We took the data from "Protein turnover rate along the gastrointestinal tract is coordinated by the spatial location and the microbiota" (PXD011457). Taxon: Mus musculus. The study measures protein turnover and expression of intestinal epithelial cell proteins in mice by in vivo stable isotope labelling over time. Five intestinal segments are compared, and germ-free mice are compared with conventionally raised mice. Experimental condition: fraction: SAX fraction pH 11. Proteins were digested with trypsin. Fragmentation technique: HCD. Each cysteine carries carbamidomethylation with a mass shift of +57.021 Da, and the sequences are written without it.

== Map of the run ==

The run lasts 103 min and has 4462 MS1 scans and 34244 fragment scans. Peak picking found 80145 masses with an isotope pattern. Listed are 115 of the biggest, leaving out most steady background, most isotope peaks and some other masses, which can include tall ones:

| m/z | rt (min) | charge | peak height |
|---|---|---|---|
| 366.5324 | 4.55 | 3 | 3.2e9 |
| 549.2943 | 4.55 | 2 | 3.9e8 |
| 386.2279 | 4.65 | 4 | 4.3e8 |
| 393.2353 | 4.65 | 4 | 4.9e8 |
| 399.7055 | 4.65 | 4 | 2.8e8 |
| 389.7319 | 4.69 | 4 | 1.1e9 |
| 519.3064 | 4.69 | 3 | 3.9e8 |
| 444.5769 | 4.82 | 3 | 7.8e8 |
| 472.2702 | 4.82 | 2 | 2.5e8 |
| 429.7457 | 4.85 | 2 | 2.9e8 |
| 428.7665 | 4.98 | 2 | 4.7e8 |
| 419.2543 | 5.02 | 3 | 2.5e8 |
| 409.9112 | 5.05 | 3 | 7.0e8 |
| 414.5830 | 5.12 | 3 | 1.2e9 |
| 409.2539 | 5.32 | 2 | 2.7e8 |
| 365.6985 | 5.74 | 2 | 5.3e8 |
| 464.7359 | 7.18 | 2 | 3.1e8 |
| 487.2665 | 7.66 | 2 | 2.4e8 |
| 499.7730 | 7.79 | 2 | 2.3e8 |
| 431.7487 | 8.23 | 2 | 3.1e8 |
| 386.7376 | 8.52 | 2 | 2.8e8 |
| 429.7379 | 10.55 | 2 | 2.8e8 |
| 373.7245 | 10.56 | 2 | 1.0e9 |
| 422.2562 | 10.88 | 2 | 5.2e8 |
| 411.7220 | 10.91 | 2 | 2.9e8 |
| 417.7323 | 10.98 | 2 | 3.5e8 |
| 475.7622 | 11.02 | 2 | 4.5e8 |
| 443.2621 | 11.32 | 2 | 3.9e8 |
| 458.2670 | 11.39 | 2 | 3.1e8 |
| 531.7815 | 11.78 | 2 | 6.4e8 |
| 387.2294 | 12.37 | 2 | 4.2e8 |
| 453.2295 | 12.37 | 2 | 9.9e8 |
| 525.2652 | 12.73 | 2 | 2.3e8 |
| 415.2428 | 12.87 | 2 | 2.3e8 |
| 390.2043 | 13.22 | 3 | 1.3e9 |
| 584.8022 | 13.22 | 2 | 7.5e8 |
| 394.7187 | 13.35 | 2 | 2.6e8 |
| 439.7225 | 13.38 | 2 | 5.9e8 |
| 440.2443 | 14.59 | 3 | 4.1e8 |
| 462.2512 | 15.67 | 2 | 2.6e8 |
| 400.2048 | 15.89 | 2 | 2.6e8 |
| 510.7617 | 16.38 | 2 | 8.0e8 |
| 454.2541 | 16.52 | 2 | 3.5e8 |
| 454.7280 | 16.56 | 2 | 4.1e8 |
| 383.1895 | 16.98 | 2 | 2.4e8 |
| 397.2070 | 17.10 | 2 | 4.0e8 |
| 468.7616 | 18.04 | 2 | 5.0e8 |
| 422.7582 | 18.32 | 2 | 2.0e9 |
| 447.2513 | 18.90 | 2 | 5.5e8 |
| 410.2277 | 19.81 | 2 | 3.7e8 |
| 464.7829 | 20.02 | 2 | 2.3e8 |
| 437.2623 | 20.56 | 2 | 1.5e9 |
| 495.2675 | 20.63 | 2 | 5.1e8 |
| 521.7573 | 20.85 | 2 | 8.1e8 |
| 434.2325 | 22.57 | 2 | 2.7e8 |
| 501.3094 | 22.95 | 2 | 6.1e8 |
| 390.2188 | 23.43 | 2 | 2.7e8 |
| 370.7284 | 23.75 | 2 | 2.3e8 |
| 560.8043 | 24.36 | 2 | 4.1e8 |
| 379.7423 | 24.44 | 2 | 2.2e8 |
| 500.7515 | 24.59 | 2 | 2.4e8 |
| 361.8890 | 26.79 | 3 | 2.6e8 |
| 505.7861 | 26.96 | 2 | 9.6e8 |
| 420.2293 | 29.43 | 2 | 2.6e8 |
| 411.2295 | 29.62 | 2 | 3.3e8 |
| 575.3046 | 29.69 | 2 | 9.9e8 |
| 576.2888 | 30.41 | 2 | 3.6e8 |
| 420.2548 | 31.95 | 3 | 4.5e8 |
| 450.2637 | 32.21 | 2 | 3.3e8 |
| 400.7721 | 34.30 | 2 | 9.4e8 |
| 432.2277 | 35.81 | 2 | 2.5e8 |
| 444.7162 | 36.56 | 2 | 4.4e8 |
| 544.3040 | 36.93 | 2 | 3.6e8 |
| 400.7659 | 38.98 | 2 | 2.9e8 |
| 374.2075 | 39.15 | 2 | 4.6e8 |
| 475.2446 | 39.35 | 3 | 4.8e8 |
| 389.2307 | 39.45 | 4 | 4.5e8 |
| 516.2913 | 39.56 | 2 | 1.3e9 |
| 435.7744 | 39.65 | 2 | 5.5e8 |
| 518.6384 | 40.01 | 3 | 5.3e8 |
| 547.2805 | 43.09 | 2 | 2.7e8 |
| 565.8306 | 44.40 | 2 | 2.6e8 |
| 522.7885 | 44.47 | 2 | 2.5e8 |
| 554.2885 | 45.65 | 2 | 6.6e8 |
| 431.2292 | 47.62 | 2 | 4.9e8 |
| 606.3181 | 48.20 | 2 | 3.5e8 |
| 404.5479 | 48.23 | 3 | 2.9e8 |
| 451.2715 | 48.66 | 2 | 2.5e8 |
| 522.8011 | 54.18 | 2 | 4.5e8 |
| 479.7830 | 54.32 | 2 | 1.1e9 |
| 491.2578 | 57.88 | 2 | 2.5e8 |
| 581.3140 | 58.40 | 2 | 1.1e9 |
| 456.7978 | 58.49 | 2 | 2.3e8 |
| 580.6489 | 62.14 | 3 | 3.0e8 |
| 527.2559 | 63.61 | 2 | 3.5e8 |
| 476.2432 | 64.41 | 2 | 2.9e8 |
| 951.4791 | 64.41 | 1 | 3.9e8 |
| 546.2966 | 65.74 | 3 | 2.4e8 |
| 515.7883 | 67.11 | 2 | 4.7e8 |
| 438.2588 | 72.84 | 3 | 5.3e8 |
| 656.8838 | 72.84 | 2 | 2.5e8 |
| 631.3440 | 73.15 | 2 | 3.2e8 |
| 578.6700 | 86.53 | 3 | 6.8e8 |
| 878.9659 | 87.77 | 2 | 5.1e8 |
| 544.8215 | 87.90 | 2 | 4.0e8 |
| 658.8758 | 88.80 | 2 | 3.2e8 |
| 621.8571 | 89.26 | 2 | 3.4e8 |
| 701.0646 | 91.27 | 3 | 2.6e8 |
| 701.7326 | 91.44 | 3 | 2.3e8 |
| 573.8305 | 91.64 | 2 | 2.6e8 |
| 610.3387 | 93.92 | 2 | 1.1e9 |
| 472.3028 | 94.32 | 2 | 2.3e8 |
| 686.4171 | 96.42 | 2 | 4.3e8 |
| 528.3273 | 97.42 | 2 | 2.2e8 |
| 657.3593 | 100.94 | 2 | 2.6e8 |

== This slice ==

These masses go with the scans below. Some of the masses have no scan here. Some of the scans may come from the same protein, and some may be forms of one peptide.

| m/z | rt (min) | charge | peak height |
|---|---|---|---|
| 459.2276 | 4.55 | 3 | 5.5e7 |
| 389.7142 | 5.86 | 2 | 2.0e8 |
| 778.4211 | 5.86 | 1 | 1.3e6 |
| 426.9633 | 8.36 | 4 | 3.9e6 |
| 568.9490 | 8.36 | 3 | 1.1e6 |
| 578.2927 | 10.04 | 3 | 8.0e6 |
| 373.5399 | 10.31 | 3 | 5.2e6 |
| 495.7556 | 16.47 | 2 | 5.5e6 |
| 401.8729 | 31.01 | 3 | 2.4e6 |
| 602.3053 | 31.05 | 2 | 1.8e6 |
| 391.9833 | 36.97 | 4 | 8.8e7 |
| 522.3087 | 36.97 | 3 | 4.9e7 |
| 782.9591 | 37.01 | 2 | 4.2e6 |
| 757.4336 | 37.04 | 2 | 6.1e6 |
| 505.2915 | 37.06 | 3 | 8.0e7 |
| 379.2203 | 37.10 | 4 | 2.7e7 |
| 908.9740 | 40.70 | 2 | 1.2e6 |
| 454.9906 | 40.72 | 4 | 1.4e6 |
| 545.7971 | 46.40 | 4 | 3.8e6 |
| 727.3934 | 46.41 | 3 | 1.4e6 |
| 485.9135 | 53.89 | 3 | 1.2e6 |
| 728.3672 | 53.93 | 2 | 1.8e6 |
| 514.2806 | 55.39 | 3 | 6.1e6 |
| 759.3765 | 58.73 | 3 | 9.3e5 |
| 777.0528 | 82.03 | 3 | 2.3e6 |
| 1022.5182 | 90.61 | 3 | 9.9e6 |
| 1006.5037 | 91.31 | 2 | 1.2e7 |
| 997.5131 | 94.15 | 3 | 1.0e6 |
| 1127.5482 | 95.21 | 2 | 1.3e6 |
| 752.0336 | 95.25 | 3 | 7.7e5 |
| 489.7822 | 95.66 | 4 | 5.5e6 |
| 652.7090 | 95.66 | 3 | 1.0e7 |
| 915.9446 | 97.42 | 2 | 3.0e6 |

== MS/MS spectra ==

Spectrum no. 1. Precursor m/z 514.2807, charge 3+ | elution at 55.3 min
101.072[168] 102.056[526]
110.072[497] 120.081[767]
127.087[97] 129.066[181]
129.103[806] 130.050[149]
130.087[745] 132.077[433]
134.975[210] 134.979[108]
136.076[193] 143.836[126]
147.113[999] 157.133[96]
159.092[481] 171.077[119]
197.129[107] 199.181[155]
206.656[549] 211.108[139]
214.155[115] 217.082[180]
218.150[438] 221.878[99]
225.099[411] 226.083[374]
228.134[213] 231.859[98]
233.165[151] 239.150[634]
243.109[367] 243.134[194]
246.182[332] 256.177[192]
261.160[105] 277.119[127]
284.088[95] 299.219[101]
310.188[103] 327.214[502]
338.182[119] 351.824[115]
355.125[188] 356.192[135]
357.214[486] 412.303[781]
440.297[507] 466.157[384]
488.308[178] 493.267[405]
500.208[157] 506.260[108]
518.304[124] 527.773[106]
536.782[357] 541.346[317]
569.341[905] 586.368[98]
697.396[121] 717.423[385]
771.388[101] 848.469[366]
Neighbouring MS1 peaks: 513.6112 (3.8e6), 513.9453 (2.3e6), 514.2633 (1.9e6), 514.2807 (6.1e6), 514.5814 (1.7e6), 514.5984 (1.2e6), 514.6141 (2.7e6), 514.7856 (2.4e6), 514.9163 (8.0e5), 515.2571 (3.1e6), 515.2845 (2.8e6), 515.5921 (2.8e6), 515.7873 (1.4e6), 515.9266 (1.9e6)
Annotation: 147.113 is y1; 218.150 is y2; 717.423 is y6; 848.469 is y7; 493.267 is y8++; 536.782 is y9++; 243.109 is b2; 356.192 is b3; 129.103 is y1-H2O; 130.087 is y1-NH3; 527.773 is y9-H2O++; 225.099 is b2-H2O; 226.083 is b2-NH3; 338.182 is b3-H2O; 101.072 is immonium Q; 102.056 is immonium E; 110.072 is immonium H
Peptide call: NQLISHMLRTEAK
Certainty: confident
Source protein: Palmitoyltransferase ZDHHC13 (Zdhhc13, Q9CWU2)

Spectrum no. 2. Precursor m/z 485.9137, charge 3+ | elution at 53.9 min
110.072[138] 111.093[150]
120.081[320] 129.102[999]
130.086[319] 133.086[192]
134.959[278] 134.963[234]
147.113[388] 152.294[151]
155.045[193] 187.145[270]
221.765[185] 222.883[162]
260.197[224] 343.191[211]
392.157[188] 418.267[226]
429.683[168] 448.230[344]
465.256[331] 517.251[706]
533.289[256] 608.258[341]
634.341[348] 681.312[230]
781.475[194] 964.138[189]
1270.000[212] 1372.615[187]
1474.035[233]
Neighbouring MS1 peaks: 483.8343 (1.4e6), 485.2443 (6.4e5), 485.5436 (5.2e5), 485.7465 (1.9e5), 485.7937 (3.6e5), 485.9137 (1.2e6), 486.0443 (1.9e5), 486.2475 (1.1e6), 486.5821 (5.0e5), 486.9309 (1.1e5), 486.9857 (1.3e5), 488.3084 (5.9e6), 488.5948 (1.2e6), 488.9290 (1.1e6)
Annotation: 147.113 is y1; 260.197 is y2; 418.267 is y4; 533.289 is y5; 634.341 is y6; 448.230 is b4; 608.258 is b5; 129.102 is y1-H2O; 130.086 is y1-NH3; 120.081 is immonium F
Peptide call: RFSGCTLTDGTLK
Certainty: confident
Source protein: Vacuolar protein sorting-associated protein 53 homolog (Vps53, Q8CCB4)

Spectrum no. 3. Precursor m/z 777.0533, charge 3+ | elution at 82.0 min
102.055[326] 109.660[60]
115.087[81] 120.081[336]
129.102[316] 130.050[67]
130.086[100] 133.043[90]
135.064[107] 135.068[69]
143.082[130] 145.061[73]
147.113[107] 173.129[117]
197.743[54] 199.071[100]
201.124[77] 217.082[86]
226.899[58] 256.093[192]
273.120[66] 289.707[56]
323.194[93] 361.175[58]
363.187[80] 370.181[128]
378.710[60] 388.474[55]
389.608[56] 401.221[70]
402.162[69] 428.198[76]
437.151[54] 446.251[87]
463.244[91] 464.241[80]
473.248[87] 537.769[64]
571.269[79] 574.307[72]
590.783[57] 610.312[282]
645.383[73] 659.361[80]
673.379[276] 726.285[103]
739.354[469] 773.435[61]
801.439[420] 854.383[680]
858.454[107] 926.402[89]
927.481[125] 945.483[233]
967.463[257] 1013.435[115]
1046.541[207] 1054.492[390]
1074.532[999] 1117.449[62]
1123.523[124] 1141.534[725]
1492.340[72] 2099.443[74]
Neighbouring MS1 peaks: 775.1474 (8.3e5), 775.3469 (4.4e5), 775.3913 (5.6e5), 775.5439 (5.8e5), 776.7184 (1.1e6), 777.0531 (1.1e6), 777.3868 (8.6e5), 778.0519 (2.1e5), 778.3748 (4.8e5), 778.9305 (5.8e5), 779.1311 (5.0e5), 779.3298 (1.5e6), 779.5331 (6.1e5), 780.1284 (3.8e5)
Annotation: 147.113 is y1; 463.244 is y3; 610.312 is y4; 739.354 is y5; 370.181 is y5++; 854.383 is y6; 967.463 is y7; 1054.492 is y8; 1141.534 is y9; 571.269 is y9++; 143.082 is b2; 446.251 is b4; 574.307 is b5; 673.379 is b6; 801.439 is b7; 401.221 is b7++; 858.454 is b8; 945.483 is b9; 473.248 is b9++; 1074.532 is b10; 537.769 is b10++; 129.102 is y1-H2O; 130.086 is y1-NH3; 361.175 is y5-H2O++; 1123.523 is y9-H2O; 927.481 is b9-H2O; 464.241 is b9-H2O++; 115.087 is a2; 645.383 is a6; 1046.541 is a10; 145.061 is GS internal; 173.129 is IS-CO internal; 199.071 is SE-H2O internal; 201.124 is IS internal; 217.082 is SE internal; 273.120 is QGS internal; 402.162 is QGSE internal; 437.151 is EFC internal; 102.055 is immonium E; 120.081 is immonium F; 133.043 is immonium C(cam)
Peptide call: AAFRQVQGSEISSIDEFCRK at M+1
Certainty: confident
Source protein: Vacuolar protein sorting-associated protein 28 homolog (Vps28, Q9D1C8)

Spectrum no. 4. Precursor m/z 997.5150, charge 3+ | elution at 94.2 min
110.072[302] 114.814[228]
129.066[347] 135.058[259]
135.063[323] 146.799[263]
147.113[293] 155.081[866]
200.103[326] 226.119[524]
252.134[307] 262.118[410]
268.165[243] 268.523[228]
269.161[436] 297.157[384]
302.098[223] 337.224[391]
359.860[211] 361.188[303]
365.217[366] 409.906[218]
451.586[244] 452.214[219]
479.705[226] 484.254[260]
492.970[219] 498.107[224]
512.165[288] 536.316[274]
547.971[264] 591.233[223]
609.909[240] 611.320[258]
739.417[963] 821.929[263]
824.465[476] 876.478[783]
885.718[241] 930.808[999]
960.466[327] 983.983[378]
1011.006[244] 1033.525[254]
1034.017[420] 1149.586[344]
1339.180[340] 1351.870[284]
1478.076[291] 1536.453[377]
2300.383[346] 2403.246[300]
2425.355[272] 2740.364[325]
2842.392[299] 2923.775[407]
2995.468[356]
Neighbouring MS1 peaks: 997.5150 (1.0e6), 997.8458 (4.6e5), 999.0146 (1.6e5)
Annotation: 147.113 is y1; 739.417 is y6; 876.478 is y7; 1149.586 is y9; 983.983 is y18++; 1033.525 is y19++; 930.808 is y26+++; 129.066 is b2; 200.103 is b3; 297.157 is b4; 269.161 is a4; 226.119 is GAP internal; 252.134 is PPG internal; 268.165 is PGL internal; 361.188 is FNV internal; 365.217 is PPGL internal; 110.072 is immonium H
Peptide call: AGAPPGLFNVVQGGAATGQFLCHHREVAK at M+1
Certainty: fairly confident
Source protein: 4-trimethylaminobutyraldehyde dehydrogenase (Aldh9a1, Q9JLJ2)

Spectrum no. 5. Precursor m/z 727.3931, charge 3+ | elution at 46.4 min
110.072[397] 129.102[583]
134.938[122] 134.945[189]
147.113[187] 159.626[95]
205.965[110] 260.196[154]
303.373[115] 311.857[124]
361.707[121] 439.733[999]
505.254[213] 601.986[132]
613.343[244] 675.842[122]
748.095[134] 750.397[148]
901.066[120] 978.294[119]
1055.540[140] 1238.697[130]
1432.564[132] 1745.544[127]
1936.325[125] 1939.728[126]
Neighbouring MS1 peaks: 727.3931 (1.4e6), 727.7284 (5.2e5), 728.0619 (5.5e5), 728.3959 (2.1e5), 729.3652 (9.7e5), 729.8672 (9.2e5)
Annotation: 147.113 is y1; 260.196 is y2; 613.343 is b5; 750.397 is b6; 439.733 is b7++; 505.254 is b8++; 675.842 is b11++; 129.102 is y1-H2O; 110.072 is immonium H
Peptide call: RTVQQHQMVNQALKEEIK
Certainty: fairly confident
Source protein: BolA-like protein 3 (Bola3, Q8CEI1)

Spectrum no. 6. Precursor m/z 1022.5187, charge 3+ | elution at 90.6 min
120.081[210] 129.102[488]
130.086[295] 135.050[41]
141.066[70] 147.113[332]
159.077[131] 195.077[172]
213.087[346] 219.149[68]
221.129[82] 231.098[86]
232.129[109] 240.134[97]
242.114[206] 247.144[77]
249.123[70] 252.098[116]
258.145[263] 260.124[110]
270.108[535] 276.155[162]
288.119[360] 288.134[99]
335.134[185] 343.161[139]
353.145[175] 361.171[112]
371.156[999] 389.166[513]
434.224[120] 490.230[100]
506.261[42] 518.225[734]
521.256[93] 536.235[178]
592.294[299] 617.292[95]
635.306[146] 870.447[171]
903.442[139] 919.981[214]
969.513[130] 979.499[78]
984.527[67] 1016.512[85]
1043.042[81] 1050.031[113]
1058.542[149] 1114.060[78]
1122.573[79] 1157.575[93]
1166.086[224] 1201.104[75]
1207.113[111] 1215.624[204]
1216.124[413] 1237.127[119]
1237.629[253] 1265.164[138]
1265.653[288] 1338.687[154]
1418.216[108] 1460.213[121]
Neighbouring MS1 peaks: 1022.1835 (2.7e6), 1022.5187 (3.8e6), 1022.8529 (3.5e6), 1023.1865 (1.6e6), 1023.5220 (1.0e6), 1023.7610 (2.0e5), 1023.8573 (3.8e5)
Annotation: -
Peptide call: unknown

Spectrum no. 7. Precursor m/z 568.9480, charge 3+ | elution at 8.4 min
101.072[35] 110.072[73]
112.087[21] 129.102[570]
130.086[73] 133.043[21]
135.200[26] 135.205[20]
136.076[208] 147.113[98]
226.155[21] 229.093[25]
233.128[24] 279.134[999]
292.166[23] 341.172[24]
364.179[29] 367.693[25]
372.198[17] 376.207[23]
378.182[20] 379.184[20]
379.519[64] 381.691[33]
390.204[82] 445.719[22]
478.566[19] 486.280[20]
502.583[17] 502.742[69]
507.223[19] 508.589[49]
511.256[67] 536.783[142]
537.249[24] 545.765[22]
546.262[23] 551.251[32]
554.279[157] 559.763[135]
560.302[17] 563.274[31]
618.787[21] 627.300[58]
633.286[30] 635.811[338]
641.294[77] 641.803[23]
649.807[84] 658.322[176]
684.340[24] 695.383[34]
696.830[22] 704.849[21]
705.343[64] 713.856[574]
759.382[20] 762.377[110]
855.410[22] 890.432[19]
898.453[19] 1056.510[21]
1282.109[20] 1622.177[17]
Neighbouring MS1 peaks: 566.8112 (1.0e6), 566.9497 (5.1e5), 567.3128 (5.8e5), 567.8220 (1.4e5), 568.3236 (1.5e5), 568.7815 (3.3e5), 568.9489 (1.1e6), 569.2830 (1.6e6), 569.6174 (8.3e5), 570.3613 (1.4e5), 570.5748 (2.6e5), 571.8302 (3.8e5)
Annotation: 279.134 is y2; 684.340 is y5; 372.198 is b3; 390.204 is b7++; 511.256 is b9++; 649.807 is b11++; 713.856 is b12++; 762.377 is b13++; 381.691 is b7-NH3++; 890.432 is b8-NH3; 445.719 is b8-NH3++; 502.742 is b9-NH3++; 559.763 is b10-NH3++; 641.294 is b11-NH3++; 704.849 is b12-H2O++; 705.343 is b12-NH3++; 563.274 is prec-NH3+++; 226.155 is KP internal; 229.093 is NN internal; 292.166 is YK internal; 101.072 is immonium Q; 110.072 is immonium H; 112.087 is immonium R-NH3; 136.076 is immonium Y
Peptide call: SQRRGGHQNNYKPY
Certainty: fairly confident
Source protein: Heterogeneous nuclear ribonucleoprotein A/B (Hnrnpab, Q99020)

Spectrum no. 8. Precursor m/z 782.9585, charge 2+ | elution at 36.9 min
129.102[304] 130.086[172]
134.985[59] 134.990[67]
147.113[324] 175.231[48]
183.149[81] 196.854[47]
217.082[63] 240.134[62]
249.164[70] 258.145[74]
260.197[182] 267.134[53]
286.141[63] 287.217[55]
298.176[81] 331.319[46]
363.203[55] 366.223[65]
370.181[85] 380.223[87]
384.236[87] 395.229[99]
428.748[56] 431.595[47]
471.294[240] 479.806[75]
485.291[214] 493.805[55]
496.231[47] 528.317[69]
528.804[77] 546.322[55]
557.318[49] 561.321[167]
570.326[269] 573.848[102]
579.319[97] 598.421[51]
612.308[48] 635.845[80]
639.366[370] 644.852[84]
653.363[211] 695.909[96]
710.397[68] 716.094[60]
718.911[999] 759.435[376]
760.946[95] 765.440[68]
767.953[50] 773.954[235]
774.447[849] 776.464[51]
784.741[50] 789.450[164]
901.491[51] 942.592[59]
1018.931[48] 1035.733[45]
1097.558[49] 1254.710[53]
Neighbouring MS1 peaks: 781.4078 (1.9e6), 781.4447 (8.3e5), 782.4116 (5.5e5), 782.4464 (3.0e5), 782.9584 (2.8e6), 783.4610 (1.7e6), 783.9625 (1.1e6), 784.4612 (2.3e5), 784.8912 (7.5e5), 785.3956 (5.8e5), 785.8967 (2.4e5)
Annotation: 147.113 is y1; 260.197 is y2; 579.319 is y5; 789.450 is y7; 395.229 is y7++; 384.236 is b3; 776.464 is b6; 493.805 is b8++; 653.363 is b11++; 129.102 is y1-H2O; 130.086 is y1-NH3; 366.223 is b3-H2O; 759.435 is b6-NH3; 380.223 is b6-NH3++; 428.748 is b7-NH3++; 485.291 is b8-NH3++; 528.317 is b9-H2O++; 528.804 is b9-NH3++; 644.852 is b11-NH3++; 773.954 is prec-H2O++; 774.447 is prec-NH3++; 298.176 is PIS internal
Peptide call: NLRRVHPISTMIK
Certainty: fairly confident
Source protein: L-lactate dehydrogenase A chain (Ldha, P06151)

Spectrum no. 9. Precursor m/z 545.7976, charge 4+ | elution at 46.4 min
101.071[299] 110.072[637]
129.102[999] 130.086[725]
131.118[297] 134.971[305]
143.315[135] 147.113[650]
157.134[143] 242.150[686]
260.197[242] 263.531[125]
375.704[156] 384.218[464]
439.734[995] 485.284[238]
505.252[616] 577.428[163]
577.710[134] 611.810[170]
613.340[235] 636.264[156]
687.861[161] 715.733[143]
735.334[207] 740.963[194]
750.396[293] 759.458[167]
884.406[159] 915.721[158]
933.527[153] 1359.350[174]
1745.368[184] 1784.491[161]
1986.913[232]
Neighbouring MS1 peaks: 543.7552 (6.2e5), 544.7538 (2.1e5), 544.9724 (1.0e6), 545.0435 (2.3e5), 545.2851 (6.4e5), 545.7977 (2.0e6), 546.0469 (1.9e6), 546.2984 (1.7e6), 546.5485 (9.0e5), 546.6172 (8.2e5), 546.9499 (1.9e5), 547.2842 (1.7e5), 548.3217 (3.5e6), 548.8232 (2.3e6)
The same neutral mass as scan 5, at another charge and at about the same time. Recurring here: scan 5's b5, b6, b7++, b8++, y1 and y2.
Annotation: 147.113 is y1; 260.197 is y2; 759.458 is y6; 485.284 is b4; 613.340 is b5; 750.396 is b6; 375.704 is b6++; 439.734 is b7++; 505.252 is b8++; 611.810 is b10++; 129.102 is y1-H2O; 130.086 is y1-NH3; 101.071 is immonium Q; 110.072 is immonium H
Peptide call: RTVQQHQMVNQALKEEIK
Certainty: confident
Source protein: BolA-like protein 3 (Bola3, Q8CEI1)

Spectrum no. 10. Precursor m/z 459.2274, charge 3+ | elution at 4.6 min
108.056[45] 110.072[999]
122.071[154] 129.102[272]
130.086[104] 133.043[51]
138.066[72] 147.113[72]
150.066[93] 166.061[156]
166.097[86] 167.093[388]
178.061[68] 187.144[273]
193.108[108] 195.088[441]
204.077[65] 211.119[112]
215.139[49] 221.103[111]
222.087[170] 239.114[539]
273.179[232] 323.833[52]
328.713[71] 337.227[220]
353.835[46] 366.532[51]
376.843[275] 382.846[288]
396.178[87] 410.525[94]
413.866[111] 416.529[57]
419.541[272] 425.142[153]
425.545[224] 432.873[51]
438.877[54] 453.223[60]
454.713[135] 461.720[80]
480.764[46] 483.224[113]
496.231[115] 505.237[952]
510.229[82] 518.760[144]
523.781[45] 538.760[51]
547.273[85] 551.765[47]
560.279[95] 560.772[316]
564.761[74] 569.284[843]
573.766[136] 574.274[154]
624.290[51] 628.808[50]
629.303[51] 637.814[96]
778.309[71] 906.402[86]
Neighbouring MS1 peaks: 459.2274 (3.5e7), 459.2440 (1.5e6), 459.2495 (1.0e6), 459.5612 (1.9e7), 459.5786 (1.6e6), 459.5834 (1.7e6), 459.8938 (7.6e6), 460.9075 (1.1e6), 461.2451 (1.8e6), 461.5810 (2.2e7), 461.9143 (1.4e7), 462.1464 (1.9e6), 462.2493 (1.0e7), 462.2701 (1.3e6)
Annotation: 147.113 is y1; 518.760 is y8++; 569.284 is y9++; 637.814 is y10++; 425.545 is y10+++; 239.114 is b2; 129.102 is y1-H2O; 130.086 is y1-NH3; 906.402 is y7-NH3; 560.279 is y9-H2O++; 560.772 is y9-NH3++; 628.808 is y10-H2O++; 629.303 is y10-NH3++; 221.103 is b2-H2O; 211.119 is a2; 453.223 is prec-H2O+++; 110.072 is immonium H; 133.043 is immonium C(cam)
Peptide call: THTLCRRCGSK
Certainty: fairly confident
Source protein: Large ribosomal subunit protein eL37 (Rpl37, Q9D823)

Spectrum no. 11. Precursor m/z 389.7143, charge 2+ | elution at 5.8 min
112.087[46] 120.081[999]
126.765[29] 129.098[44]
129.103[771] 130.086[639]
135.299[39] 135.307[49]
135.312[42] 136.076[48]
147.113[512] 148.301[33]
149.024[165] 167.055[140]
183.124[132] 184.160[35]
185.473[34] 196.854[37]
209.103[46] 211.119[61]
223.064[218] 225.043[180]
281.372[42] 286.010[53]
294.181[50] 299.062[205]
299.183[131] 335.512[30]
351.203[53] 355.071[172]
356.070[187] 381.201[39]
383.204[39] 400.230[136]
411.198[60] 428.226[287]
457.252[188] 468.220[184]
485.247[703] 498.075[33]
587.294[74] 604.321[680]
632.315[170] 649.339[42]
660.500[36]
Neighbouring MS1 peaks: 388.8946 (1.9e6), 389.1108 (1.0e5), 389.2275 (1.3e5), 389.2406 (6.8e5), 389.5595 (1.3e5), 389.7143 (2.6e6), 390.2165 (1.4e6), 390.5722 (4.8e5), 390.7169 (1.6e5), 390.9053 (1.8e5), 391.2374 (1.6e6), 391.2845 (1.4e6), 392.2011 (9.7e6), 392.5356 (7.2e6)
Annotation: 147.113 is y1; 294.181 is y2; 351.203 is y3; 299.183 is b3; 428.226 is b4; 485.247 is b5; 632.315 is b6; 129.103 is y1-H2O; 130.086 is y1-NH3; 211.119 is b2-NH3; 411.198 is b4-NH3; 468.220 is b5-NH3; 400.230 is a4; 457.252 is a5; 604.321 is a6; 381.201 is prec-NH3++; 112.087 is immonium R-NH3; 120.081 is immonium F
Peptide call: RAAEGFK
Certainty: fairly confident
Source protein: Protein disulfide-isomerase (P4hb, P09103)

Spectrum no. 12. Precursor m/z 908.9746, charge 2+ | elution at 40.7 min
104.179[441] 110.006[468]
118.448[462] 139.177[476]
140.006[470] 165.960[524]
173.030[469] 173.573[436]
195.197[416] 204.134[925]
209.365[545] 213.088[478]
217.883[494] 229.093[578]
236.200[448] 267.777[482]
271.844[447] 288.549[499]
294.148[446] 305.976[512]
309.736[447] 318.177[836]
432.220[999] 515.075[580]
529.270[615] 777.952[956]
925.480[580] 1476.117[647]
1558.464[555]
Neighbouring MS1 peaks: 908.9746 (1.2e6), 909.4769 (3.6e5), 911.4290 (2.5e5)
Annotation: 204.134 is y2; 318.177 is y3; 432.220 is y4; 529.270 is b4; 925.480 is b8-H2O
Peptide call: ERKDEIATVETINNGK
Certainty: fairly confident
Source protein: 4-trimethylaminobutyraldehyde dehydrogenase (Aldh9a1, Q9JLJ2)

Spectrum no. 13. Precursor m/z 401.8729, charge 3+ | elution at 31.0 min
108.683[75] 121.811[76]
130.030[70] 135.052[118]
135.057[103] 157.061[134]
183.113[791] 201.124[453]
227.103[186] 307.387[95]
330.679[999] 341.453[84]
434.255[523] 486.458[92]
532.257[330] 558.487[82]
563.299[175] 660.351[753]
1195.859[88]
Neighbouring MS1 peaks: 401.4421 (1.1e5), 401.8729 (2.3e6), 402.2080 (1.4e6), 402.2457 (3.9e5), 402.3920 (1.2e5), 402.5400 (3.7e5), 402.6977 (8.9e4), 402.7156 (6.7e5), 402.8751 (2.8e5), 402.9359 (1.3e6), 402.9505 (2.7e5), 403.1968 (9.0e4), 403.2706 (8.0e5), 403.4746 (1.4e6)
Annotation: 434.255 is y3; 563.299 is y4; 660.351 is y5; 330.679 is y5++; 201.124 is a2; 227.103 is PE internal
Peptide call: EVLSDPEMRK
Certainty: fairly confident
Source protein: DnaJ homolog subfamily C member 3 (Dnajc3, Q91YW3)

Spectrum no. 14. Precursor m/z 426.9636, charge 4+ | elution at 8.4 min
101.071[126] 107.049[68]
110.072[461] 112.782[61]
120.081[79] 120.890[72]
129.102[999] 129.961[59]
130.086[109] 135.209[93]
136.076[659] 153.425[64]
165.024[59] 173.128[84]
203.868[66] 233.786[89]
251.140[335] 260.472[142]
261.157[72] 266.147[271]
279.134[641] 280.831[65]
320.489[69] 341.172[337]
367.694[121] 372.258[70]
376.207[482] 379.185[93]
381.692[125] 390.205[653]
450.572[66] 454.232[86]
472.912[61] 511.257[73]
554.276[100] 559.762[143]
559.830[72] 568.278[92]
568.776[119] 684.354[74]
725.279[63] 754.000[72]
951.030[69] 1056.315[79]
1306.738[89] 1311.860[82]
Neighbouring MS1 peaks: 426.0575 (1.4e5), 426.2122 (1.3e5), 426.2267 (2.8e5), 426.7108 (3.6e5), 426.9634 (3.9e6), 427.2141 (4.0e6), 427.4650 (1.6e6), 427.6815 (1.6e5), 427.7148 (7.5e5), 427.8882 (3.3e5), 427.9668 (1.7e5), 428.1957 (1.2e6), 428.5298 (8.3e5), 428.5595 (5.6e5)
The same neutral mass as scan 7, at another charge and at about the same time. Recurring here: scan 7's b7++, b9++ and y2.
Annotation: 279.134 is y2; 390.205 is b7++; 260.472 is b7+++; 454.232 is b8++; 511.257 is b9++; 341.172 is b9+++; 568.278 is b10++; 379.185 is b10+++; 381.692 is b7-NH3++; 559.762 is b10-NH3++; 101.071 is immonium Q; 110.072 is immonium H; 136.076 is immonium Y; 568.776 is b10++ iso1
Peptide call: SQRRGGHQNNYKPY
Certainty: fairly confident
Source protein: Heterogeneous nuclear ribonucleoprotein A/B (Hnrnpab, Q99020)

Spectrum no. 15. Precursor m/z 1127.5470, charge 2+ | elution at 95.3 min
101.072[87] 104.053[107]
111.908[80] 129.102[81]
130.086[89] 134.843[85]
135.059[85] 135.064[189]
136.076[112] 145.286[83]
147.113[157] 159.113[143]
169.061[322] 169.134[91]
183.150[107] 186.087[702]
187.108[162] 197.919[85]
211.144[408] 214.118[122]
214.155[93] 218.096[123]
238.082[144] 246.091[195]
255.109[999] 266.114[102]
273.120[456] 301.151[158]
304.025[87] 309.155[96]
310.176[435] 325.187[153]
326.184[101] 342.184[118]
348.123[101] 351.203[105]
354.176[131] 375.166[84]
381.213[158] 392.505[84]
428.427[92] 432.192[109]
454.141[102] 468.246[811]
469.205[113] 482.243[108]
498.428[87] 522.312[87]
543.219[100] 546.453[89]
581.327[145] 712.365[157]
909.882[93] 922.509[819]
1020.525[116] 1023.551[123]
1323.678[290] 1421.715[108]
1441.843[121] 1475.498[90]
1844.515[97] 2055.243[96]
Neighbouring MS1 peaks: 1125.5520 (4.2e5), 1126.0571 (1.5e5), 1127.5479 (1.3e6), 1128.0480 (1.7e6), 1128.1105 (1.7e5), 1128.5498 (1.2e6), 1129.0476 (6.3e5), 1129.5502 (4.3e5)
Annotation: 147.113 is y1; 310.176 is y2; 381.213 is y3; 468.246 is y4; 581.327 is y5; 712.365 is y6; 922.509 is y8; 1023.551 is y9; 186.087 is b2; 273.120 is b3; 129.102 is y1-H2O; 130.086 is y1-NH3; 169.061 is b2-NH3; 255.109 is b3-H2O; 354.176 is b4-H2O; 469.205 is b5-NH3; 159.113 is SV-CO internal; 183.150 is PL-CO internal; 187.108 is SV internal; 211.144 is PL internal; 214.118 is VN internal; 218.096 is NM-CO internal; 246.091 is NM internal; 301.151 is SVN internal; 342.184 is PLM internal; 348.123 is MTD internal; 432.192 is SVNM internal; 101.072 is immonium Q; 104.053 is immonium M; 136.076 is immonium Y
Peptide call: GQSVNMTDVNGQTPLMLSAYK
Certainty: confident
Source protein: Palmitoyltransferase ZDHHC13 (Zdhhc13, Q9CWU2)

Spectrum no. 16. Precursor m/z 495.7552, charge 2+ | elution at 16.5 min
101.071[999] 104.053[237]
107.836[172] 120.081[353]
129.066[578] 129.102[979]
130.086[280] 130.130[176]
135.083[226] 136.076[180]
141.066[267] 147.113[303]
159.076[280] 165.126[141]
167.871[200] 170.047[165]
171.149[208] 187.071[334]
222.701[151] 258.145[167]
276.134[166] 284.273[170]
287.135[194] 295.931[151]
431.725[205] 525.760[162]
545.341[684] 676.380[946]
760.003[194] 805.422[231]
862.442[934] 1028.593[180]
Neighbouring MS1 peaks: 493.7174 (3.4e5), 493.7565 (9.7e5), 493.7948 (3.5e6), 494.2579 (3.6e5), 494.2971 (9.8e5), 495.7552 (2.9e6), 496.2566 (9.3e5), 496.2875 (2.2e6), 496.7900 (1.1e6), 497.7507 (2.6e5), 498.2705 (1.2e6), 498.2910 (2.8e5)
Annotation: 147.113 is y1; 545.341 is y4; 676.380 is y5; 805.422 is y6; 862.442 is y7; 431.725 is y7++; 129.066 is b2; 129.102 is y1-H2O; 130.086 is y1-NH3; 258.145 is y2-H2O; 101.071 is a2; 159.076 is GE-CO internal; 187.071 is GE internal; 104.053 is immonium M
Peptide call: GAGEMLREK
Certainty: confident
Source protein: Serine/threonine-protein kinase PRP4 homolog (Prp4k, Q61136)

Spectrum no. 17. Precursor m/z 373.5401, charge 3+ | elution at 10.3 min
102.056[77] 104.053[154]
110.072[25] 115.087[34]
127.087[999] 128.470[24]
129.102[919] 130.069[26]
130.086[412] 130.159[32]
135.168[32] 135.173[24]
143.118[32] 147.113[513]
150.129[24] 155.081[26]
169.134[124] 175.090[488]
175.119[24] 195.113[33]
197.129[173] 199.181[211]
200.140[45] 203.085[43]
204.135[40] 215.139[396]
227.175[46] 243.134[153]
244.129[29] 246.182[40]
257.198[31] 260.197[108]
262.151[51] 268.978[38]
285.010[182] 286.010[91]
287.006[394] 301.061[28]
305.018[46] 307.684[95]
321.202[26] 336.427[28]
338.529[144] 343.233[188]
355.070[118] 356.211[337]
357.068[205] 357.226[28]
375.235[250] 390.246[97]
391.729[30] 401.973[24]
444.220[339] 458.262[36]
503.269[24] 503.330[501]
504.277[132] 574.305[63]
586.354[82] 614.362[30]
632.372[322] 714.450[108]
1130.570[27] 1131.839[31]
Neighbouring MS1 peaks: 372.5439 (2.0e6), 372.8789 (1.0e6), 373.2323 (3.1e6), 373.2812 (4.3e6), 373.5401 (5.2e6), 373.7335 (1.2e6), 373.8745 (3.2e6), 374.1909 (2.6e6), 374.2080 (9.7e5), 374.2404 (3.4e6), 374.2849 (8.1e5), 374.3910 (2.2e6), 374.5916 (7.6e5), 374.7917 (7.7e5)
Annotation: 147.113 is y1; 246.182 is y2; 343.233 is y3; 458.262 is y4; 586.354 is y5; 714.450 is y6; 203.085 is b2; 129.102 is y1-H2O; 130.086 is y1-NH3; 175.090 is a2; 104.053 is immonium M
Peptide call: AMAMKKDPVK
Certainty: confident
Source protein: Heterogeneous nuclear ribonucleoprotein A/B (Hnrnpab, Q99020)

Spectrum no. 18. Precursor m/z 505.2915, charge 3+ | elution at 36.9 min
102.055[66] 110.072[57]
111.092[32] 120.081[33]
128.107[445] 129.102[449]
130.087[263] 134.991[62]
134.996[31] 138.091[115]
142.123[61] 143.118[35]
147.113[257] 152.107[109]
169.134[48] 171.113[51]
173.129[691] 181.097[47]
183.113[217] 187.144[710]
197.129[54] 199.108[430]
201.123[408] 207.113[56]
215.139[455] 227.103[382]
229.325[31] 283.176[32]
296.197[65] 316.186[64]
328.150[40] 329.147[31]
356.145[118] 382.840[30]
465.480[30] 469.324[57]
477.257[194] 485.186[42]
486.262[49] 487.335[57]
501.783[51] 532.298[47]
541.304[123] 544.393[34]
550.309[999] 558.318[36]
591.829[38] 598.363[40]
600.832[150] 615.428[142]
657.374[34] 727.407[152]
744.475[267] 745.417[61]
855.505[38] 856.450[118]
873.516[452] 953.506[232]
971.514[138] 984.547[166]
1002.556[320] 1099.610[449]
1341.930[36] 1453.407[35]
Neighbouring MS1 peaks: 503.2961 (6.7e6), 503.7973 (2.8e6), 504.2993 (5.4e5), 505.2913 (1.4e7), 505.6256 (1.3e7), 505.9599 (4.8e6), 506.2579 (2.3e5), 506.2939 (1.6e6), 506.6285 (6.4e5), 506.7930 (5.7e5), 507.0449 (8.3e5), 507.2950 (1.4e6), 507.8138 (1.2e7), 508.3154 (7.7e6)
Annotation: 147.113 is y1; 544.393 is y4; 615.428 is y5; 744.475 is y6; 873.516 is y7; 1002.556 is y8; 501.783 is y8++; 1099.610 is y9; 550.309 is y9++; 600.832 is y10++; 657.374 is y11++; 201.123 is b2; 129.102 is y1-H2O; 130.087 is y1-NH3; 855.505 is y7-H2O; 984.547 is y8-H2O; 541.304 is y9-H2O++; 591.829 is y10-H2O++; 183.113 is b2-H2O; 296.197 is b3-H2O; 173.129 is a2; 171.113 is TP-CO internal; 181.097 is TP-H2O internal; 187.144 is TL-CO internal; 197.129 is TL-H2O internal; 199.108 is TP internal; 215.139 is TL internal; 227.103 is PE internal; 316.186 is TLT internal; 328.150 is TPE internal; 356.145 is PEE internal; 469.324 is ARLK internal; 485.186 is PEEE internal; 102.055 is immonium E
Peptide call: VTLTPEEEARLKK
Certainty: confident
Source protein: L-lactate dehydrogenase A chain (Ldha, P06151)

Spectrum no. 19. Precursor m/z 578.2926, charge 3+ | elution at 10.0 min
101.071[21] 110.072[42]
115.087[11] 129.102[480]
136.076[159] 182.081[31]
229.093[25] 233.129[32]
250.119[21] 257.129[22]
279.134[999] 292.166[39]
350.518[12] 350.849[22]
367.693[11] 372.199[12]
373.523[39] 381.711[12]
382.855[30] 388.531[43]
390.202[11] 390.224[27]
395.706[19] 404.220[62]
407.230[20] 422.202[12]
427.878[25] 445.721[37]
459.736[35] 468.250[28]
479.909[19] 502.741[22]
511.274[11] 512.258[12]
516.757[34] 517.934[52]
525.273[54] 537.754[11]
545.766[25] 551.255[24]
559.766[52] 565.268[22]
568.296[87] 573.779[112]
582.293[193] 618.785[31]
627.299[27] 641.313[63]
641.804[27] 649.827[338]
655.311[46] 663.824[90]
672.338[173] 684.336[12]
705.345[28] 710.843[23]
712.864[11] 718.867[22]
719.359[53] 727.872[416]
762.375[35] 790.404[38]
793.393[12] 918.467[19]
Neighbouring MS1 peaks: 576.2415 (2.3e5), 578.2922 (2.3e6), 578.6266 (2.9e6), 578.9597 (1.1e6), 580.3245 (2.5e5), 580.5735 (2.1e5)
Compared with scan 14, this peptide measures about 28.03 Da heavier. Recurring here: scan 14's y2. Moved by the same mass, divided by the ion's charge: scan 14's b7++ to 404.220, b8++ to 468.250, b9++ to 525.273, b10++ to 582.293.
Annotation: 182.081 is y1; 279.134 is y2; 407.230 is y3; 684.336 is y5; 372.199 is b3; 404.220 is b7++; 468.250 is b8++; 525.273 is b9++; 582.293 is b10++; 663.824 is b11++; 727.872 is b12++; 390.202 is y3-NH3; 790.404 is b7-NH3; 395.706 is b7-NH3++; 918.467 is b8-NH3; 459.736 is b8-NH3++; 516.757 is b9-NH3++; 573.779 is b10-NH3++; 655.311 is b11-NH3++; 718.867 is b12-H2O++; 719.359 is b12-NH3++; 229.093 is NN internal; 292.166 is YK internal; 101.071 is immonium Q; 110.072 is immonium H; 136.076 is immonium Y
Peptide call: SQRR[Dimethyl]GGHQNNYKPY
Certainty: tentative
Could also be: SQR[Dimethyl]RGGHQNNYKPY (doubtful)
Source protein: Heterogeneous nuclear ribonucleoprotein A/B (Hnrnpab, Q99020), if the peptide is right

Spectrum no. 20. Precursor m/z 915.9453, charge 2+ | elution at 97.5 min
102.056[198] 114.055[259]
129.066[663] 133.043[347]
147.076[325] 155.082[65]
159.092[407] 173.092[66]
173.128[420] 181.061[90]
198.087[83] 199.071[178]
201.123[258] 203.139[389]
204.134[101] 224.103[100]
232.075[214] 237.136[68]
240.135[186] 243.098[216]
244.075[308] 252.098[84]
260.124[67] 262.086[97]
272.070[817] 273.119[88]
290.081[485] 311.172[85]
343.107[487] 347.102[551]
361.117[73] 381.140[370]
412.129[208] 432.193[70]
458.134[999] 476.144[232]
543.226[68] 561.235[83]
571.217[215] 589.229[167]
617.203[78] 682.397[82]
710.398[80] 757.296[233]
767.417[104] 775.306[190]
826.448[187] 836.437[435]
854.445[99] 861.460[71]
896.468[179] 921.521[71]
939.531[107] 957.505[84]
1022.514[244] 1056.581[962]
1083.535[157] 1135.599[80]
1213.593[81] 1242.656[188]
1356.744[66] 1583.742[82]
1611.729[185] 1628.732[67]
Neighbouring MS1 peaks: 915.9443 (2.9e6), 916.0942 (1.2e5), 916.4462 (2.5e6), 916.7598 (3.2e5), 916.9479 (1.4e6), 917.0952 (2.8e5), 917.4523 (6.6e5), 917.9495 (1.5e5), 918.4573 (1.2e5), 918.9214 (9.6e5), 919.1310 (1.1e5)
Annotation: 203.139 is y2; 1056.581 is y11; 1242.656 is y12; 290.081 is b2; 361.117 is b3; 476.144 is b4; 589.229 is b5; 775.306 is b6; 1628.732 is b15; 272.070 is b2-H2O; 343.107 is b3-H2O; 458.134 is b4-H2O; 571.217 is b5-H2O; 757.296 is b6-H2O; 1611.729 is b15-NH3; 102.056 is a1; 262.086 is a2; 561.235 is a5; 129.066 is AG internal; 173.128 is SI-CO internal; 201.123 is SI internal; 232.075 is CA internal; 273.119 is ASN internal; 347.102 is CAD internal; 133.043 is immonium C(cam); 159.092 is immonium W
Peptide call: ECADLWPRIASNAGSIA
Certainty: fairly confident
Source protein: Large ribosomal subunit protein uL14 (Rpl23, P62830)

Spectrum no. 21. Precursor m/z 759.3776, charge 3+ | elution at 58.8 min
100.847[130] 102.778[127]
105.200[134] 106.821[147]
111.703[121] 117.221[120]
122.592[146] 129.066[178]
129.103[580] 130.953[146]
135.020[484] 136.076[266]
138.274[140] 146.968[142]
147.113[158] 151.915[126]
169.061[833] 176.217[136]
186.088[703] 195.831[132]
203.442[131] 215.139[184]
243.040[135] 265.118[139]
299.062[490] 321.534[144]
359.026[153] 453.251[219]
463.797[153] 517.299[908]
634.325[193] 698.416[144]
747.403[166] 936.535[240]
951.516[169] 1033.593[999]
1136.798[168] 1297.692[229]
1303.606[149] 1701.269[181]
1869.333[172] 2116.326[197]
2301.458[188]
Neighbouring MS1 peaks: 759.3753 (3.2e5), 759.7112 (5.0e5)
Annotation: 147.113 is y1; 936.535 is y9; 1033.593 is y10; 517.299 is y10++; 1297.692 is y12; 186.088 is b2; 129.103 is y1-H2O; 169.061 is b2-NH3; 215.139 is IT internal; 265.118 is TY internal; 136.076 is immonium Y
Peptide call: GQESEYGNITYPPAVRSAHAK at M+1
Certainty: fairly confident
Source protein: Tyrosine-protein phosphatase non-receptor type 6 (Ptpn6, P29351)

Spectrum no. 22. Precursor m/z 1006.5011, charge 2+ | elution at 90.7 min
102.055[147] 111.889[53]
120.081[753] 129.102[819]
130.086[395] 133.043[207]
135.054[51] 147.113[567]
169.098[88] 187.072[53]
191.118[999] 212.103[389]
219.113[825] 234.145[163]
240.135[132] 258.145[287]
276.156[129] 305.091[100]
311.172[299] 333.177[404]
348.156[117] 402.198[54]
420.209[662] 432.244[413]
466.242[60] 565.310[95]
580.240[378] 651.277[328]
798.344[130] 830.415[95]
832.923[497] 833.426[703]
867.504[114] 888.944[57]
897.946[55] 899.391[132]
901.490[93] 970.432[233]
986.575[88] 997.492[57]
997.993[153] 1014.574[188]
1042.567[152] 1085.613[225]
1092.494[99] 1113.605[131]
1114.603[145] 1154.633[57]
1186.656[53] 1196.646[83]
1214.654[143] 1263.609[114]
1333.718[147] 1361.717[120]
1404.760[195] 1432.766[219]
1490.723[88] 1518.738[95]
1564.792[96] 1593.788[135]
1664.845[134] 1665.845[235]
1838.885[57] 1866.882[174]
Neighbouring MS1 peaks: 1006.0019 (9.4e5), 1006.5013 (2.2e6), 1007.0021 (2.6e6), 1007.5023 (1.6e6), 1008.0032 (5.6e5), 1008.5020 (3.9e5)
Annotation: 147.113 is y1; 276.156 is y2; 333.177 is y3; 420.209 is y4; 580.240 is y5; 651.277 is y6; 798.344 is y7; 899.391 is y8; 970.432 is y9; 1664.845 is y16; 832.923 is y16++; 219.113 is b2; 348.156 is b3; 830.415 is b8; 1042.567 is b10; 1113.605 is b11; 1214.654 is b12; 1361.717 is b13; 1432.766 is b14; 129.102 is y1-H2O; 130.086 is y1-NH3; 258.145 is y2-H2O; 402.198 is y4-H2O; 1196.646 is b12-H2O; 191.118 is a2; 1014.574 is a10; 1085.613 is a11; 1186.656 is a12; 1333.718 is a13; 1404.760 is a14; 997.492 is prec-H2O++; 997.993 is prec-NH3++; 169.098 is PA internal; 187.072 is GE internal; 305.091 is CSG internal; 102.055 is immonium E; 120.081 is immonium F; 133.043 is immonium C(cam); 833.426 is y16++ iso1; 1114.603 is b11 iso1; 1665.845 is y16 iso1
Peptide call: AFEPATGRVIATFACSGEK
Certainty: confident
Source protein: 4-trimethylaminobutyraldehyde dehydrogenase (Aldh9a1, Q9JLJ2)

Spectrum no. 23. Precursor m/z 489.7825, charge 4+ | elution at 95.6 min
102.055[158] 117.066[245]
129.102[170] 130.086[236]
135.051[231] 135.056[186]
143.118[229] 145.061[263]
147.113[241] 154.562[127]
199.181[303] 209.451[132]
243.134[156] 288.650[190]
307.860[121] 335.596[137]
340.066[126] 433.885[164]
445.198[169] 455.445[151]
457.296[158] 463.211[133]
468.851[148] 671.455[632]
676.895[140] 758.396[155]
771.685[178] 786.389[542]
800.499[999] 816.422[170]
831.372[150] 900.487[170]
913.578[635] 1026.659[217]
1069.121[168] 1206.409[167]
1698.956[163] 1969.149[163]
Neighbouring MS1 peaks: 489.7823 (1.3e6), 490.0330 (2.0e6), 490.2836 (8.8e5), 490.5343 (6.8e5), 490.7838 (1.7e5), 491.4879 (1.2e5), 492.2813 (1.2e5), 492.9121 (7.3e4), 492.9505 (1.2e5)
Annotation: 147.113 is y1; 671.455 is y6; 800.499 is y7; 913.578 is y8; 457.296 is y8++; 1026.659 is y9; 1698.956 is y14; 145.061 is b2; 831.372 is b7; 129.102 is y1-H2O; 130.086 is y1-NH3; 117.066 is a2; 243.134 is LE internal; 445.198 is RCQ internal; 102.055 is immonium E
Peptide call: SGLERCQVLLEAARIIK
Certainty: confident
Source protein: 4-trimethylaminobutyraldehyde dehydrogenase (Aldh9a1, Q9JLJ2)

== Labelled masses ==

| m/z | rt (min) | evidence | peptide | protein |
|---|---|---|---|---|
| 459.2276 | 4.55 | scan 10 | THTLCRRCGSK | Rpl37 |
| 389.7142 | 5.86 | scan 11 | RAAEGFK | P4hb |
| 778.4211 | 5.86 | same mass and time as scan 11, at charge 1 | RAAEGFK | P4hb |
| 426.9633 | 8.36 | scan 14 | SQRRGGHQNNYKPY | Hnrnpab |
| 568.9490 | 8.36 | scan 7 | SQRRGGHQNNYKPY | Hnrnpab |
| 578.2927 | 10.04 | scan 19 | SQRR[Dimethyl]GGHQNNYKPY (uncertain) | Hnrnpab, if the peptide is right |
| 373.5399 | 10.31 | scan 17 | AMAMKKDPVK | Hnrnpab |
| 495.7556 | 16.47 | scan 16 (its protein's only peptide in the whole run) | GAGEMLREK | Prp4k (rests on one peptide) |
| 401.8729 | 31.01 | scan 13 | EVLSDPEMRK | Dnajc3 |
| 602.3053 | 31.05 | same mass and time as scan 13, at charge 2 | EVLSDPEMRK | Dnajc3 |
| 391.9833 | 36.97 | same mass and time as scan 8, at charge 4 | NLRRVHPISTMIK | Ldha |
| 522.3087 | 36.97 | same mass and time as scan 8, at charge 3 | NLRRVHPISTMIK | Ldha |
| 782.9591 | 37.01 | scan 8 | NLRRVHPISTMIK | Ldha |
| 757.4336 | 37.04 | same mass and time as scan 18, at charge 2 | VTLTPEEEARLKK | Ldha |
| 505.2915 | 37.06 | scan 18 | VTLTPEEEARLKK | Ldha |
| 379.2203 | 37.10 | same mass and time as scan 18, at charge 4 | VTLTPEEEARLKK | Ldha |
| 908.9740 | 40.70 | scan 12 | ERKDEIATVETINNGK | Aldh9a1 |
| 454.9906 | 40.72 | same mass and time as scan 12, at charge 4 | ERKDEIATVETINNGK | Aldh9a1 |
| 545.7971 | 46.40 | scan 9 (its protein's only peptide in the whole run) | RTVQQHQMVNQALKEEIK | Bola3 (rests on one peptide) |
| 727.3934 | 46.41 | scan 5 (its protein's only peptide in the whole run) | RTVQQHQMVNQALKEEIK | Bola3 (rests on one peptide) |
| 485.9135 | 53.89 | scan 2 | RFSGCTLTDGTLK | Vps53 |
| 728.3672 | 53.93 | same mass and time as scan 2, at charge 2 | RFSGCTLTDGTLK | Vps53 |
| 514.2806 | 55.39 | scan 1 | NQLISHMLRTEAK | Zdhhc13 |
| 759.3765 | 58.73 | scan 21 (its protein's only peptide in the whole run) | GQESEYGNITYPPAVRSAHAK at M+1 | Ptpn6 (rests on one peptide) |
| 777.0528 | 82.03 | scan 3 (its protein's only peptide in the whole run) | AAFRQVQGSEISSIDEFCRK at M+1 | Vps28 (rests on one peptide) |
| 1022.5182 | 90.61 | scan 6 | unknown | - |
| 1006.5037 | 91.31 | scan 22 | AFEPATGRVIATFACSGEK | Aldh9a1 |
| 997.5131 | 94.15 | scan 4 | AGAPPGLFNVVQGGAATGQFLCHHREVAK at M+1 | Aldh9a1 |
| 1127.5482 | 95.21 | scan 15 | GQSVNMTDVNGQTPLMLSAYK | Zdhhc13 |
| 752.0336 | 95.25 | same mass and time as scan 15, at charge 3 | GQSVNMTDVNGQTPLMLSAYK | Zdhhc13 |
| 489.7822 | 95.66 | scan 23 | SGLERCQVLLEAARIIK | Aldh9a1 |
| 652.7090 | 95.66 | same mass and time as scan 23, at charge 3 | SGLERCQVLLEAARIIK | Aldh9a1 |
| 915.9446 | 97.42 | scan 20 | ECADLWPRIASNAGSIA | Rpl23 |

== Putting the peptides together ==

- Scans 1 and 15: 2 peptides of Palmitoyltransferase ZDHHC13 (Zdhhc13, Q9CWU2). These scans cover residues 172-192 and 262-274 of its 622 residues.
- Scans 4, 12, 22 and 23: 4 peptides of 4-trimethylaminobutyraldehyde dehydrogenase (Aldh9a1, Q9JLJ2). These scans cover residues 31-49, 69-101 and 199-227 of its 494 residues.
- Scans 7, 14 and 17: 2 peptides of Heterogeneous nuclear ribonucleoprotein A/B (Hnrnpab, Q99020). These scans cover residues 150-159 and 272-285 of its 285 residues. Scan 19 may belong here too.
- Scans 8 and 18: 2 peptides of L-lactate dehydrogenase A chain (Ldha, P06151). These scans cover residues 266-278 and 306-318 of its 332 residues.